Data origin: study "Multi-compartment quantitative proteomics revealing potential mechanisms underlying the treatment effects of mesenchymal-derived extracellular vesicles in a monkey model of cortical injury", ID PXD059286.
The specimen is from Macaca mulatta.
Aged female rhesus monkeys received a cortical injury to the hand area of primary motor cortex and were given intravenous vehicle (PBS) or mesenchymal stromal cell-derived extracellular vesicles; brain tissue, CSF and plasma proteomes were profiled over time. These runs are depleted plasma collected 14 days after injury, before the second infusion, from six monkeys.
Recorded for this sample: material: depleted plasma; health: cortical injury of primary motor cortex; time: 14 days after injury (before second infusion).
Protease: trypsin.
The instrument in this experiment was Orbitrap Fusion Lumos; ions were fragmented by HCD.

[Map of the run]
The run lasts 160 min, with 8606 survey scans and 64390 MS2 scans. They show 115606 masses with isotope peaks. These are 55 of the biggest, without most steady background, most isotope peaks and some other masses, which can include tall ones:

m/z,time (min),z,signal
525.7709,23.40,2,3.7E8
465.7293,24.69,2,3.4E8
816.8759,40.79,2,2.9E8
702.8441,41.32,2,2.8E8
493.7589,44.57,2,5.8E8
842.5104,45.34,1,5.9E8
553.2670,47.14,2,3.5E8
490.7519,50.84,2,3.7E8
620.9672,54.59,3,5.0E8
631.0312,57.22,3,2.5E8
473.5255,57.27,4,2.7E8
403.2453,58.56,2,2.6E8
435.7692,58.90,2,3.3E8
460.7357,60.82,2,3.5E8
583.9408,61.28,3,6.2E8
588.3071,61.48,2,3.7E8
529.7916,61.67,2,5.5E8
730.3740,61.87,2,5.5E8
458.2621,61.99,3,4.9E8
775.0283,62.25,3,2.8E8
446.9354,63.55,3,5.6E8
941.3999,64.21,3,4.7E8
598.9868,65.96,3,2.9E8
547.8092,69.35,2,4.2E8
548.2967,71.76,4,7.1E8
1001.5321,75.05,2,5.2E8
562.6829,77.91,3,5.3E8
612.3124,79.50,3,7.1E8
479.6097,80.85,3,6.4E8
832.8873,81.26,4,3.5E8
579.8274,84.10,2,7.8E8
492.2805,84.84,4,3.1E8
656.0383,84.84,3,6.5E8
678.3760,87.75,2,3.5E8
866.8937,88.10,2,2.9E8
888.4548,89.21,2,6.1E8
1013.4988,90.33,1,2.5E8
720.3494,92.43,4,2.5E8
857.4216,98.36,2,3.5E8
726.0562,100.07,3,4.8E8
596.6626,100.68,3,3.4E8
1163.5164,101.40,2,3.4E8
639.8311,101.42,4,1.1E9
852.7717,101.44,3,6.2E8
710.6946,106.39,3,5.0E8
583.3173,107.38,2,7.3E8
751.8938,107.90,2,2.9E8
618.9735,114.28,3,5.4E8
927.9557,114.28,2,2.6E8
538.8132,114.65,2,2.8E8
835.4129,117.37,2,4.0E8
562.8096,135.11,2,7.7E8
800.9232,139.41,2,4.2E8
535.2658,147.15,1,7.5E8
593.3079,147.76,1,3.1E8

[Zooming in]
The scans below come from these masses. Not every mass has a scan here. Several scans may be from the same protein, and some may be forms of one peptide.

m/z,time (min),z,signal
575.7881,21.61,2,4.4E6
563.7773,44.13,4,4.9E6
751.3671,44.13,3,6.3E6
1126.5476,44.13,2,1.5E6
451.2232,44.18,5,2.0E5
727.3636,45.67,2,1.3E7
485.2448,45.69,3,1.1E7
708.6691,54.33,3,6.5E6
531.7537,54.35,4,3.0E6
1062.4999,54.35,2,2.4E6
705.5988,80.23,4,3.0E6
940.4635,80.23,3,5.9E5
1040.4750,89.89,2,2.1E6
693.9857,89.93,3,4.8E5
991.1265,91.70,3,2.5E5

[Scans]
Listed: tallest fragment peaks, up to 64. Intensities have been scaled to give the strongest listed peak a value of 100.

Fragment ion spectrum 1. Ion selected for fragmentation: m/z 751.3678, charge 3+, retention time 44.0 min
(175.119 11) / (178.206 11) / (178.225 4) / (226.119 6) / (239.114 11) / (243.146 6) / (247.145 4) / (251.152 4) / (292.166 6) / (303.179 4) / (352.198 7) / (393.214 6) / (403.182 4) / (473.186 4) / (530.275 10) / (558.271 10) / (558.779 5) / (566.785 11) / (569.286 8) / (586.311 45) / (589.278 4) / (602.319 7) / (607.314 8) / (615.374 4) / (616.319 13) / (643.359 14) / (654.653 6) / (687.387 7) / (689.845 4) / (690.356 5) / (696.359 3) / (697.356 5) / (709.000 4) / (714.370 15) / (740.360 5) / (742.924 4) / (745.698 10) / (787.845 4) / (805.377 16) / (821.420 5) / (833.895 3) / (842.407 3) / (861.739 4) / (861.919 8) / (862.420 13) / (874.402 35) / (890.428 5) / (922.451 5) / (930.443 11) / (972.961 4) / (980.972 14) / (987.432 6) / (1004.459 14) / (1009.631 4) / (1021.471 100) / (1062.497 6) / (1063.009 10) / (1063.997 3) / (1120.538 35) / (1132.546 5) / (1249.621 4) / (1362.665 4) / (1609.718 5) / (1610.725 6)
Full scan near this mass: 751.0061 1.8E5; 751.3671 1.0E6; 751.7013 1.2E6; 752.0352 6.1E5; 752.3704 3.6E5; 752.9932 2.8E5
Possible identities:
1. KYTHLSC(+57.02)NKVFC(+57.02)QPWQR (99%)
From: Complement factor I (EGK_16010, G7MTM3)
Peak labels:
| m/z | ion |
|---|---|
| 1021.471 | y7 |
| 586.311 | y4 |
| 1120.538 | y8 |
| 874.402 | y6 |
| 805.377 | y12(2+) |
| 714.370 | y5 |
| 980.972 | y15(2+) |
| 1004.459 | b8 |
| 643.359 | b5 |
| 616.319 | b10(2+) |
| 862.420 | a7 |
| 239.114 | int TH |
| 566.785 | b9(2+) |
| 930.443 | y14(2+) |
| 175.119 | y1 |
| 558.271 | b9-NH3(2+) |
| 745.698 | p-NH3(3+) |
| 530.275 | b4 |
| 569.286 | y4-NH3 |
| 861.919 | y13(2+) |
| 607.314 | b10-H2O(2+) |
| 352.198 | int THL |
| 226.119 | int QP |
| 292.166 | b2 |
| 1610.725 | y12+i |
| 243.146 | int NK |
| 987.432 | b8-NH3 |
| 1062.497 | y16(2+) |
| 393.214 | b3 |
| 1609.718 | y12 |
| 1132.546 | b9 |
| 890.428 | b7 |
| 1362.665 | y10 |
| 247.145 | int VF |
| 251.152 | int HL |
| 303.179 | y2 |
| 689.845 | b11(2+) |
| 833.895 | b13(2+) |

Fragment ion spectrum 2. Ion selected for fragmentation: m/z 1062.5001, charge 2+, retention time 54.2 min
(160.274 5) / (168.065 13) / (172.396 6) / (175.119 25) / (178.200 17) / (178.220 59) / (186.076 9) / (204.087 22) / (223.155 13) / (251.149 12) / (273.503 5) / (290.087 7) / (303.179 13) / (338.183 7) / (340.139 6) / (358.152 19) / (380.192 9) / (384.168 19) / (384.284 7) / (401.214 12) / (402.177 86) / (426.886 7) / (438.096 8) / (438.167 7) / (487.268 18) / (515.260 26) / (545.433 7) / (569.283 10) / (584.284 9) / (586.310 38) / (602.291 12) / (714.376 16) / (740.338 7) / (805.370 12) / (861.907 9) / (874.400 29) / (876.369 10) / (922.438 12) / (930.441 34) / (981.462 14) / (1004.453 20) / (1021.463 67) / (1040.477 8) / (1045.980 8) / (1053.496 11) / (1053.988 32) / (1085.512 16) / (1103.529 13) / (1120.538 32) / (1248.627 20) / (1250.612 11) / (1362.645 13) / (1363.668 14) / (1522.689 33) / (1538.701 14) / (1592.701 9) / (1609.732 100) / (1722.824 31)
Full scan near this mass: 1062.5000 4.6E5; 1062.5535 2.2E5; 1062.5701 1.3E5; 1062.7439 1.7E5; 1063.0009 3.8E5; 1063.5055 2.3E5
Relative to scan 1, this peptide measures about 128.10 Da lighter. Recurring here: that scan's y5, y6, y7, y8, y12, y12(2+), y13(2+) and y14(2+). Moved by the same mass: that scan's b4 to 402.177 (b3 here), b5 to 515.260 (b4 here), b8 to 876.369 (b7 here), b9 to 1004.453 (b8 here).
Possible identities:
1. YTHLSC(+57.02)NKVFC(+57.02)QPWQR (99%)
From: Complement factor I (EGK_16010, G7MTM3)
Peak labels:
| m/z | ion |
|---|---|
| 1609.732 | y12 |
| 402.177 | b3 |
| 1021.463 | y7 |
| 586.310 | y4 |
| 930.441 | y14(2+) |
| 1522.689 | y11 |
| 1120.538 | y8 |
| 1053.988 | p-NH3(2+) |
| 1722.824 | y13 |
| 874.400 | y6 |
| 515.260 | b4 |
| 175.119 | y1 |
| 1004.453 | b8 |
| 1248.627 | y9 |
| 384.168 | b3-H2O |
| 487.268 | a4 |
| 714.376 | y5 |
| 1085.512 | b9-H2O |
| 1538.701 | b12 |
| 223.155 | int HL-CO |
| 1103.529 | b9 |
| 303.179 | y2 |
| 251.149 | int HL |
| 805.370 | y12(2+) |
| 602.291 | b5 |
| 1250.612 | b10 |
| 1053.496 | p-H2O(2+) |
| 569.283 | y4-NH3 |
| 876.369 | b7 |
| 1592.701 | y12-NH3 |
| 861.907 | y13(2+) |
| 584.284 | b5-H2O |
| 338.183 | int HLS |

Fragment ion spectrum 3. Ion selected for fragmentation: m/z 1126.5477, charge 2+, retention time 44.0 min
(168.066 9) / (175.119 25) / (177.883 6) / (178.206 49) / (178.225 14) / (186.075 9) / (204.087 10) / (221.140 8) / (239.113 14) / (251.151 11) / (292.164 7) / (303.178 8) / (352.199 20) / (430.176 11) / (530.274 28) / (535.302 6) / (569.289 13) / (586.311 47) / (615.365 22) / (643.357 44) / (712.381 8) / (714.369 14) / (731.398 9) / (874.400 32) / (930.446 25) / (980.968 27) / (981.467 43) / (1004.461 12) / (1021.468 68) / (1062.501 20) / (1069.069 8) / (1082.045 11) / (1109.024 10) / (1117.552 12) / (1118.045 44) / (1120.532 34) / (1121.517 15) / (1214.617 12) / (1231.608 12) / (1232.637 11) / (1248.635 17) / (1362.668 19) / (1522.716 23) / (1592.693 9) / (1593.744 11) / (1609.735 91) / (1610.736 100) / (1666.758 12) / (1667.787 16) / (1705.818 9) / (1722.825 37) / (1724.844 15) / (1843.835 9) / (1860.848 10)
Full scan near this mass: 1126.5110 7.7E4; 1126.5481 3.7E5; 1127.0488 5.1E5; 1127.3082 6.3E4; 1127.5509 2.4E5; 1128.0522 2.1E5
Same neutral mass as scan 1, at another charge and at about the same time. Recurring here: that scan's y6, y7, y8, y10, y12, y14(2+), y15(2+) and y16(2+).
Possible identities:
1. KYTHLSC(+57.02)NKVFC(+57.02)QPWQR (99%)
From: Complement factor I (EGK_16010, G7MTM3)
Peak labels:
| m/z | ion |
|---|---|
| 1610.736 | y12+i |
| 1609.735 | y12 |
| 1021.468 | y7 |
| 586.311 | y4 |
| 643.357 | b5 |
| 1118.045 | p-NH3(2+) |
| 981.467 | y15(2+)+i |
| 1722.825 | y13 |
| 1120.532 | y8 |
| 874.400 | y6 |
| 530.274 | b4 |
| 980.968 | y15(2+) |
| 930.446 | y14(2+) |
| 175.119 | y1 |
| 1522.716 | y11 |
| 615.365 | a5 |
| 352.199 | int THL |
| 1062.501 | y16(2+) |
| 1362.668 | y10 |
| 1248.635 | y9 |
| 239.113 | int TH |
| 714.369 | y5 |
| 569.289 | y4-NH3 |
| 1117.552 | p-H2O(2+) |
| 1004.461 | b8 |
| 251.151 | int HL |
| 1592.693 | y12-NH3 |
| 712.381 | b6-H2O |
| 303.178 | y2 |
| 292.164 | b2 |

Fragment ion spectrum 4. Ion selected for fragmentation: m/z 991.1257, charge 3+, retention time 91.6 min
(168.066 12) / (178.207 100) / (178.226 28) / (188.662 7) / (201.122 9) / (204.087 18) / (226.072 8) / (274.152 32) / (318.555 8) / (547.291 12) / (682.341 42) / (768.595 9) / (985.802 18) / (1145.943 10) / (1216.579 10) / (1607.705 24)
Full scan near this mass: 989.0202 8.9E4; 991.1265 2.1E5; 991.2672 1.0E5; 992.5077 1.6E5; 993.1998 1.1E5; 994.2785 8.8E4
Possible identities:
1. SSWSMREANVAC(+57.02)LDLGFQQGADSERR as its M+1 isotope (60%)
From: Complement factor I (EGK_16010, G7MTM3), if the peptide is right
Peak labels:
| m/z | ion |
|---|---|
| 682.341 | y12(2+) |
| 274.152 | y4(2+) |
| 1607.705 | b14 |
| 547.291 | y4 |

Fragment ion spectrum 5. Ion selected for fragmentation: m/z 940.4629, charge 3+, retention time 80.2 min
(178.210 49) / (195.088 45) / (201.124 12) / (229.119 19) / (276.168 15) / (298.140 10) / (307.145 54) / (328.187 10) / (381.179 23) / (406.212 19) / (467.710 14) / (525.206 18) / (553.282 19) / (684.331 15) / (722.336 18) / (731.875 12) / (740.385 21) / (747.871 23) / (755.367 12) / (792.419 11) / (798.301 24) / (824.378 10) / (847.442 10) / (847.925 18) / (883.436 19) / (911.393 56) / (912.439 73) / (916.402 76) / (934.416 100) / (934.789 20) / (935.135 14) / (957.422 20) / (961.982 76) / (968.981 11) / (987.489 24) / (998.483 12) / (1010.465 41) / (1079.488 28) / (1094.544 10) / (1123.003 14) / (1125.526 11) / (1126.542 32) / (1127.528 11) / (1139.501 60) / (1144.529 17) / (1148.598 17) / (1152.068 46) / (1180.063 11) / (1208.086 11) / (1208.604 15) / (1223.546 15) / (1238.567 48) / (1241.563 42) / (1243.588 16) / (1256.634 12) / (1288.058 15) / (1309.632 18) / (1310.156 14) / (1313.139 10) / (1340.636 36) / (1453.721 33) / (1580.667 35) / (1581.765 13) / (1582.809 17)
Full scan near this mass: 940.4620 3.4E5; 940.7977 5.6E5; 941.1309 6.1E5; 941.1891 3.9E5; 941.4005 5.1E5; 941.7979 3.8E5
Possible identities:
1. HGNTDSEGIVEVKLVDQDKAMFVC(+57.02)K (99%)
From: Complement factor I (EGK_16010, G7MTM3)
Peak labels:
| m/z | ion |
|---|---|
| 1139.501 | b11 |
| 911.393 | b9 |
| 307.145 | y2 |
| 1238.567 | b12 |
| 195.088 | b2 |
| 1241.563 | y10 |
| 1010.465 | b10 |
| 1340.636 | y11 |
| 1453.721 | y12 |
| 1126.542 | y9 |
| 798.301 | b8 |
| 740.385 | b14(2+) |
| 934.789 | p-NH3(3+) |
| 406.212 | y3 |
| 229.119 | int VE |
| 553.282 | y4 |
| 525.206 | b5 |
| 684.331 | y5 |
| 1223.546 | y10-H2O |
| 731.875 | b14-NH3(2+) |
| 998.483 | y8 |
| 755.367 | y6 |
| 201.124 | int VE-CO |
| 968.981 | b18(2+) |
| 1313.139 | y23(2+) |
| 328.187 | int VEV |

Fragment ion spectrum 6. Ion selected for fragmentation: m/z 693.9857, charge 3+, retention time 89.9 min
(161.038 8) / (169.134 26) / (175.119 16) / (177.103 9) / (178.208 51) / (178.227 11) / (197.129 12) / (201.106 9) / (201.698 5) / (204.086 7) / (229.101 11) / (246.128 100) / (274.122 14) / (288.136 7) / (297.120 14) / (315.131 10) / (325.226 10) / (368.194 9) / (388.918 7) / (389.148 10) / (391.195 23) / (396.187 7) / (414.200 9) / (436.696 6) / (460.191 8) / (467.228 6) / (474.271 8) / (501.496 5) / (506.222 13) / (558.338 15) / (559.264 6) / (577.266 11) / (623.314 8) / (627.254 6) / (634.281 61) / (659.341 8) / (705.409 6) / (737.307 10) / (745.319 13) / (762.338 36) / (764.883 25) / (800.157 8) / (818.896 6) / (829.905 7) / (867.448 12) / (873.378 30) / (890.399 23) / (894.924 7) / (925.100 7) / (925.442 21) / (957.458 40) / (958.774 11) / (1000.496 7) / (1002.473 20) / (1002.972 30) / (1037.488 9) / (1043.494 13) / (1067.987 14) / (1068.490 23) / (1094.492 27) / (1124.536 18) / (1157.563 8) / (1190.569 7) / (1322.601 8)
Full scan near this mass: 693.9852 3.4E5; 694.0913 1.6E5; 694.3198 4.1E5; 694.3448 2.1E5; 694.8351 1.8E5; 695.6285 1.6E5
Possible identities:
1. EANVAC(+57.02)LDLGFQQGADSER (99%)
From: Complement factor I (EGK_16010, G7MTM3)
Peak labels:
| m/z | ion |
|---|---|
| 634.281 | y6 |
| 762.338 | y7 |
| 873.378 | b8 |
| 1094.492 | y10 |
| 391.195 | y3 |
| 890.399 | y8 |
| 175.119 | y1 |
| 297.120 | b3-H2O |
| 506.222 | y4 |
| 745.319 | y7-NH3 |
| 1043.494 | b10 |
| 577.266 | y5 |
| 315.131 | b3 |
| 389.148 | int C(+57.02)LD |
| 414.200 | b4 |
| 1322.601 | y12 |
| 460.191 | int AC(+57.02)LD |
| 396.187 | b4-H2O |
| 627.254 | b6-H2O |
| 436.696 | y8-H2O(2+) |
| 467.228 | b5-H2O |

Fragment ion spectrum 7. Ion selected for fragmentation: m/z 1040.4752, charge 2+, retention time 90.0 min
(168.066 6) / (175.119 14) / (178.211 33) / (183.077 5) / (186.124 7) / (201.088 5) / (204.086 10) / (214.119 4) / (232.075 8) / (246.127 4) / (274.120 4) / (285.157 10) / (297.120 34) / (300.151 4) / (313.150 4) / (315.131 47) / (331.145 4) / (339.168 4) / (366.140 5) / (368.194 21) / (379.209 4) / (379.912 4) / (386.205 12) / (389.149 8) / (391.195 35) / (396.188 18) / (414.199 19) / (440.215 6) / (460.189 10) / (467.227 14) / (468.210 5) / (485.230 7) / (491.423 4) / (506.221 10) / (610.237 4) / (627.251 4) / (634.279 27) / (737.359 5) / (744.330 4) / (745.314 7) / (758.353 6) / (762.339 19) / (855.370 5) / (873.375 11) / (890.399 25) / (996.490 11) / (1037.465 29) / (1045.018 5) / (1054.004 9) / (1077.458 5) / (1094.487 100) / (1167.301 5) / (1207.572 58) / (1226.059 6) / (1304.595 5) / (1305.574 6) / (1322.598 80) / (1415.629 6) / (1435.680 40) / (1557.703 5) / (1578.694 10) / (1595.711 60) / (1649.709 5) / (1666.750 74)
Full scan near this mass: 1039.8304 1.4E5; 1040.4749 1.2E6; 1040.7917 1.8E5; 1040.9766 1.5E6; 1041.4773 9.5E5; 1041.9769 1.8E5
The same neutral mass as scan 6, in a different charge state and at about the same time. Shared peaks include that scan's y1, y3, y4, y6, y7, y8, y10 and y12.
Possible identities:
1. EANVAC(+57.02)LDLGFQQGADSER (99%)
From: Complement factor I (EGK_16010, G7MTM3)
Peak labels:
| m/z | ion |
|---|---|
| 1094.487 | y10 |
| 1322.598 | y12 |
| 1666.750 | y15 |
| 1595.711 | y14 |
| 1207.572 | y11 |
| 315.131 | b3 |
| 1435.680 | y13 |
| 391.195 | y3 |
| 297.120 | b3-H2O |
| 1037.465 | y9 |
| 634.279 | y6 |
| 890.399 | y8 |
| 762.339 | y7 |
| 414.199 | b4 |
| 396.188 | b4-H2O |
| 175.119 | y1 |
| 467.227 | b5-H2O |
| 386.205 | a4 |
| 873.375 | b8 |
| 460.189 | int AC(+57.02)LD |
| 285.157 | int ANV |
| 506.221 | y4 |
| 1578.694 | y14-NH3 |
| 389.149 | int C(+57.02)LD |
| 232.075 | int AC(+57.02) |
| 186.124 | int NV-CO |
| 745.314 | y7-NH3 |
| 1305.574 | y12-NH3 |
| 758.353 | b7 |
| 1649.709 | y15-NH3 |
| 1077.458 | y10-NH3 |
| 468.210 | b5-NH3 |
| 1557.703 | b15-NH3 |
| 183.077 | b2-H2O |
| 855.370 | b8-H2O |
| 1304.595 | y12-H2O |
| 201.088 | b2 |
| 214.119 | int NV |
| 744.330 | y7-H2O |
| 274.120 | int C(+57.02)L |
| 627.251 | b6-H2O |
| 246.127 | int C(+57.02)L-CO |
| 331.145 | int VAC(+57.02) |

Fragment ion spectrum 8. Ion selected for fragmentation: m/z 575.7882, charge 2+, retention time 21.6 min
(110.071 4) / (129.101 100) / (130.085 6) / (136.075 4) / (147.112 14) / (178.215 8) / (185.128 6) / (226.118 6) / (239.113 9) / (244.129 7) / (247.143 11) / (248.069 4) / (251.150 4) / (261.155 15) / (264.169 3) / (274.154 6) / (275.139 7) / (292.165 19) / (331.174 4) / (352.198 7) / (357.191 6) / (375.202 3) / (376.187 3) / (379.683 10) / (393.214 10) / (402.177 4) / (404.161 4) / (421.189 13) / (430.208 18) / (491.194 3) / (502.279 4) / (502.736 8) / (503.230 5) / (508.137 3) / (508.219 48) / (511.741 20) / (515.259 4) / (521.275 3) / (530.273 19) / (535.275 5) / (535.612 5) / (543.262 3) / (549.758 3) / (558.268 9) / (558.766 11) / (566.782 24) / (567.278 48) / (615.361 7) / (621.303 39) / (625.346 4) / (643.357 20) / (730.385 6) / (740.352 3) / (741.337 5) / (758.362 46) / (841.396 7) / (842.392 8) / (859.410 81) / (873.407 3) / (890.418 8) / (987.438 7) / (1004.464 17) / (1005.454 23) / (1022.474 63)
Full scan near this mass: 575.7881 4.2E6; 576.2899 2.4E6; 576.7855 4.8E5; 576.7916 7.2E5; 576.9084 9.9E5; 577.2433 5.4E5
Relative to scan 3, this peptide measures about 1101.52 Da lighter. Shared peaks include that scan's b2, b4, b5 and b8. Shifted by that mass: scan 3's y9 to 147.112 (y1 here), y10 to 261.155 (y2 here), y11 to 421.189 (y3 here), y12 to 508.219 (y4 here), y13 to 621.303 (y5 here).
Possible identities:
1. KYTHLSC(+57.02)NK (99%)
From: Complement factor I (EGK_16010, G7MTM3)
Peak labels:
| m/z | ion |
|---|---|
| 129.101 | y1-H2O |
| 859.410 | y7 |
| 1022.474 | y8 |
| 567.278 | p-NH3(2+) |
| 508.219 | y4 |
| 758.362 | y6 |
| 621.303 | y5 |
| 566.782 | p-H2O(2+) |
| 1005.454 | y8-NH3 |
| 511.741 | y8(2+) |
| 643.357 | b5 |
| 530.273 | b4 |
| 292.165 | b2 |
| 430.208 | y7(2+) |
| 1004.464 | b8 |
| 261.155 | y2 |
| 147.112 | y1 |
| 421.189 | y3 |
| 393.214 | b3 |
| 379.683 | y6(2+) |
| 239.113 | int TH |
| 890.418 | b7 |
| 842.392 | y7-NH3 |
| 502.736 | b8(2+) |
| 352.198 | int THL |
| 615.361 | a5 |
| 841.396 | y7-H2O |
| 987.438 | b8-NH3 |
| 244.129 | y2-NH3 |
| 275.139 | b2-NH3 |
| 274.154 | b2-H2O |
| 730.385 | b6 |
| 130.085 | y1-NH3 |
| 503.230 | y8-NH3(2+) |
| 741.337 | y6-NH3 |
| 248.069 | int SC(+57.02) |
| 402.177 | int YTH |
| 515.259 | int YTHL |
| 251.150 | int HL |
| 625.346 | b5-H2O |
| 502.279 | a4 |
| 110.071 | Imm-H |
| 136.075 | Imm-Y |
| 404.161 | y3-NH3 |
| 740.352 | y6-H2O |
| 264.169 | a2 |
| 491.194 | y4-NH3 |
| 376.187 | b3-NH3 |
| 375.202 | b3-H2O |

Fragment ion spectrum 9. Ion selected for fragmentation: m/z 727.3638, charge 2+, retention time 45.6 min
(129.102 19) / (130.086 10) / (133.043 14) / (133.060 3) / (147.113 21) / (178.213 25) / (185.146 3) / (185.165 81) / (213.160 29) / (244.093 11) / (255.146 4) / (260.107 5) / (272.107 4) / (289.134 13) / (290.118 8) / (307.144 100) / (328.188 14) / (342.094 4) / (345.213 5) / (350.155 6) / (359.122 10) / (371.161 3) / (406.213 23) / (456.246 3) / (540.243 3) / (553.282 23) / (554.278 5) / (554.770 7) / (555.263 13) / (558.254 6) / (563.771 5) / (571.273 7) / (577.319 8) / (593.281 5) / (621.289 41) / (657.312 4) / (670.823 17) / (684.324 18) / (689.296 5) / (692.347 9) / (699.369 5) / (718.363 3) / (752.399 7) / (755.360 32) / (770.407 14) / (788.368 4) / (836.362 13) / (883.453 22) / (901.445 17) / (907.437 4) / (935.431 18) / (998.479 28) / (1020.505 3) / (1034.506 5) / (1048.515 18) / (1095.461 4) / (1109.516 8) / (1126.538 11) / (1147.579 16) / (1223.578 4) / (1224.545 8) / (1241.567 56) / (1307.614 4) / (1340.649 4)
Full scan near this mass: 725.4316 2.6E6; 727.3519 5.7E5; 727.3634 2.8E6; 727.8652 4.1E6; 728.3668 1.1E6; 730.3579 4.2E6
Relative to scan 5, the neutral mass is about 1365.65 Da lighter. Recurring here: scan 5's y2, y3, y4, y5, y6, y8, y9 and y10.
Possible identities:
1. LVDQDKAMFVC(+57.02)K (99%)
From: Complement factor I (EGK_16010, G7MTM3)
Peak labels:
| m/z | ion |
|---|---|
| 307.144 | y2 |
| 185.165 | a2 |
| 1241.567 | y10 |
| 621.289 | y10(2+) |
| 755.360 | y6 |
| 213.160 | b2 |
| 998.479 | y8 |
| 553.282 | y4 |
| 406.213 | y3 |
| 883.453 | y7 |
| 147.113 | y1 |
| 129.102 | y1-H2O |
| 1048.515 | b9 |
| 684.324 | y5 |
| 901.445 | b8 |
| 670.823 | y11(2+) |
| 1147.579 | b10 |
| 770.407 | b7 |
| 133.043 | Imm-C(cam) |
| 328.188 | b3 |
| 555.263 | y9-NH3(2+) |
| 289.134 | y2-H2O |
| 1126.538 | y9 |
| 244.093 | int DQ |
| 130.086 | y1-NH3 |
| 359.122 | int DQD |
| 290.118 | y2-NH3 |
| 1109.516 | y9-NH3 |
| 1224.545 | y10-NH3 |
| 554.770 | y9-H2O(2+) |
| 752.399 | b7-H2O |
| 571.273 | b5 |
| 350.155 | int AMF |
| 699.369 | b6 |
| 563.771 | y9(2+) |
| 260.107 | int VC(+57.02) |
| 1307.614 | b11 |
| 718.363 | p-H2O(2+) |
| 456.246 | b4 |

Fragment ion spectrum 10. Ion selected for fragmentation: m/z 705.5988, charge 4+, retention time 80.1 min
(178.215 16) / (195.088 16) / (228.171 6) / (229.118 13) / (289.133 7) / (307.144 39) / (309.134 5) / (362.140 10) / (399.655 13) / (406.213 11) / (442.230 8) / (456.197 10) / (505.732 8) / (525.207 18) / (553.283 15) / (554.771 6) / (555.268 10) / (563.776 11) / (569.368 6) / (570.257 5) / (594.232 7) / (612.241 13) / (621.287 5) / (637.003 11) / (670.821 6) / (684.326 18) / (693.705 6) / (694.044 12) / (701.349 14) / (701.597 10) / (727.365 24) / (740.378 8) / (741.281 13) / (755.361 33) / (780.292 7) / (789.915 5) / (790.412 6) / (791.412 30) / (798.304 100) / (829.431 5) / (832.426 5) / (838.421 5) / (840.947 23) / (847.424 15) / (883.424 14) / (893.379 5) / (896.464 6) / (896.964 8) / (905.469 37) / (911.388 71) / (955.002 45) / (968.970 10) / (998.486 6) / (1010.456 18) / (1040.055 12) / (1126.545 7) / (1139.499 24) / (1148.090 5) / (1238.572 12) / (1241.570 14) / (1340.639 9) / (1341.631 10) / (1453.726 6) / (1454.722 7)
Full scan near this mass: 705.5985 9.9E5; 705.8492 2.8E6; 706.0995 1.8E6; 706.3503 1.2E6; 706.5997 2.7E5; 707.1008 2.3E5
The same neutral mass as scan 5, in a different charge state and at about the same time. The peaks in common include that scan's y4, y5, y6, y8, y9, y10, y11 and y12.
Possible identities:
1. HGNTDSEGIVEVKLVDQDKAMFVC(+57.02)K (99%)
From: Complement factor I (EGK_16010, G7MTM3)
Peak labels:
| m/z | ion |
|---|---|
| 798.304 | b8 |
| 911.388 | b9 |
| 955.002 | y16(2+) |
| 307.144 | y2 |
| 905.469 | y15(2+) |
| 755.361 | y6 |
| 791.412 | y13(2+) |
| 1139.499 | b11 |
| 727.365 | y12(2+) |
| 840.947 | y14(2+) |
| 684.326 | y5 |
| 525.207 | b5 |
| 1010.456 | b10 |
| 195.088 | b2 |
| 847.424 | b16(2+) |
| 553.283 | y4 |
| 701.349 | p-NH3(4+) |
| 1241.570 | y10 |
| 741.281 | b7 |
| 399.655 | b8(2+) |
| 229.118 | int VE |
| 612.241 | b6 |
| 1238.572 | b12 |
| 1040.055 | y18(2+) |
| 694.044 | y18(3+)+i |
| 563.776 | y9(2+) |
| 637.003 | y16(3+) |
| 406.213 | y3 |
| 701.597 | p-NH3(4+)+i |
| 968.970 | b18(2+) |
| 456.197 | b9(2+) |
| 1341.631 | y11+i |
| 362.140 | b7-H2O(2+) |
| 1340.639 | y11 |
| 505.732 | b10(2+) |
| 896.964 | y15-NH3(2+) |
| 442.230 | y7(2+) |
| 740.378 | b14(2+) |
| 1454.722 | y12+i |
| 1126.545 | y9 |
| 594.232 | b6-H2O |
| 289.133 | y2-H2O |
| 780.292 | b8-H2O |
| 896.464 | y15-H2O(2+) |
| 998.486 | y8 |
| 1453.726 | y12 |
| 554.771 | y9-H2O(2+) |
| 693.705 | y18(3+) |
| 790.412 | b15(2+)+i |
| 670.821 | y11(2+) |
| 228.171 | int VK |
| 832.426 | y14-NH3(2+) |
| 789.915 | b15(2+) |
| 893.379 | b9-H2O |
| 838.421 | b23(3+) |
| 1148.090 | y20(2+) |
| 570.257 | b11(2+) |
| 621.287 | y10(2+) |
| 309.134 | b3 |

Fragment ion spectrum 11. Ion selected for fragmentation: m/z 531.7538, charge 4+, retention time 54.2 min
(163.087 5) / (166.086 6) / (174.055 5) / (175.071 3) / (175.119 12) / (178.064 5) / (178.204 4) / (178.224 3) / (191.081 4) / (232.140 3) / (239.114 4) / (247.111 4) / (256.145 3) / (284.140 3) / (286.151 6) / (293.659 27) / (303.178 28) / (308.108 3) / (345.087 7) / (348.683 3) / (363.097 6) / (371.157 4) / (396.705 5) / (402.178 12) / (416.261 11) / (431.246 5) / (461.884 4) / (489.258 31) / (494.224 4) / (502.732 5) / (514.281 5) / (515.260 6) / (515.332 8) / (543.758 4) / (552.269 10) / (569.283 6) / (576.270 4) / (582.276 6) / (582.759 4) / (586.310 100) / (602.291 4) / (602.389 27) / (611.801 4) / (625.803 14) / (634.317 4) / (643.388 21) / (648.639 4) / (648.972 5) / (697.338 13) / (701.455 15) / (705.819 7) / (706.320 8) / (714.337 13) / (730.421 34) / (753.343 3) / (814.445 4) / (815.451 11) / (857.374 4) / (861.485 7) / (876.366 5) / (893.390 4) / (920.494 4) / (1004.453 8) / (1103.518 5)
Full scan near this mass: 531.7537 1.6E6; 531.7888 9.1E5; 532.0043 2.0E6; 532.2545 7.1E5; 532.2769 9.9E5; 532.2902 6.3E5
The same neutral mass as scan 2, in a different charge state and at about the same time. Recurring here: that scan's b3, b4, b5, b7, b8, y1, y2 and y4.
Possible identities:
1. YTHLSC(+57.02)NKVFC(+57.02)QPWQR (99%)
From: Complement factor I (EGK_16010, G7MTM3)
Peak labels:
| m/z | ion |
|---|---|
| 586.310 | y4 |
| 489.258 | y3 |
| 303.178 | y2 |
| 293.659 | y4(2+) |
| 625.803 | b10(2+) |
| 697.338 | y5-NH3 |
| 402.178 | b3 |
| 175.119 | y1 |
| 552.269 | b9(2+) |
| 706.320 | b11(2+)+i |
| 1004.453 | b8 |
| 705.819 | b11(2+) |
| 515.260 | b4 |
| 569.283 | y4-NH3 |
| 286.151 | y2-NH3 |
| 876.366 | b7 |
| 502.732 | b8(2+) |
| 543.758 | b9-NH3(2+) |
| 602.291 | b5 |
| 239.114 | int TH |
| 247.111 | b2-H2O |
| 494.224 | b8-NH3(2+) |
| 857.374 | y6-NH3 |
| 308.108 | int FC(+57.02) |
| 256.145 | int PW-CO |
| 753.343 | y11-NH3(2+) |
| 284.140 | int PW |

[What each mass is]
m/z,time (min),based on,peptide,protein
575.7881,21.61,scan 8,KYTHLSC(+57.02)NK,Complement factor I (G7MTM3)
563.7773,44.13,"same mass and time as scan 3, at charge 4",KYTHLSC(+57.02)NKVFC(+57.02)QPWQR,Complement factor I (G7MTM3)
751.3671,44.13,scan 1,KYTHLSC(+57.02)NKVFC(+57.02)QPWQR,Complement factor I (G7MTM3)
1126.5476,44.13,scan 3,KYTHLSC(+57.02)NKVFC(+57.02)QPWQR,Complement factor I (G7MTM3)
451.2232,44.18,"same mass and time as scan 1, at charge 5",KYTHLSC(+57.02)NKVFC(+57.02)QPWQR,Complement factor I (G7MTM3)
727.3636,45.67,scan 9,LVDQDKAMFVC(+57.02)K,Complement factor I (G7MTM3)
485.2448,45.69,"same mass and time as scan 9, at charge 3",LVDQDKAMFVC(+57.02)K,Complement factor I (G7MTM3)
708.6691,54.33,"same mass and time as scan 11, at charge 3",YTHLSC(+57.02)NKVFC(+57.02)QPWQR,Complement factor I (G7MTM3)
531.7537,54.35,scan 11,YTHLSC(+57.02)NKVFC(+57.02)QPWQR,Complement factor I (G7MTM3)
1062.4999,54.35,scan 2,YTHLSC(+57.02)NKVFC(+57.02)QPWQR,Complement factor I (G7MTM3)
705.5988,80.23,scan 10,HGNTDSEGIVEVKLVDQDKAMFVC(+57.02)K,Complement factor I (G7MTM3)
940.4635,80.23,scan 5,HGNTDSEGIVEVKLVDQDKAMFVC(+57.02)K,Complement factor I (G7MTM3)
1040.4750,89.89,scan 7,EANVAC(+57.02)LDLGFQQGADSER,Complement factor I (G7MTM3)
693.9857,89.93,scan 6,EANVAC(+57.02)LDLGFQQGADSER,Complement factor I (G7MTM3)
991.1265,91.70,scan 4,SSWSMREANVAC(+57.02)LDLGFQQGADSERR as its M+1 isotope (uncertain),"Complement factor I (G7MTM3), if the peptide is right"

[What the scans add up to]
- Scans 1, 2, 3, 5, 6, 7, 8, 9, 10 and 11: 6 peptides of Complement factor I (EGK_16010, G7MTM3). These scans cover residues 37-53, 118-142 and 149-167 of its 591 residues. Scan 4 may belong here too.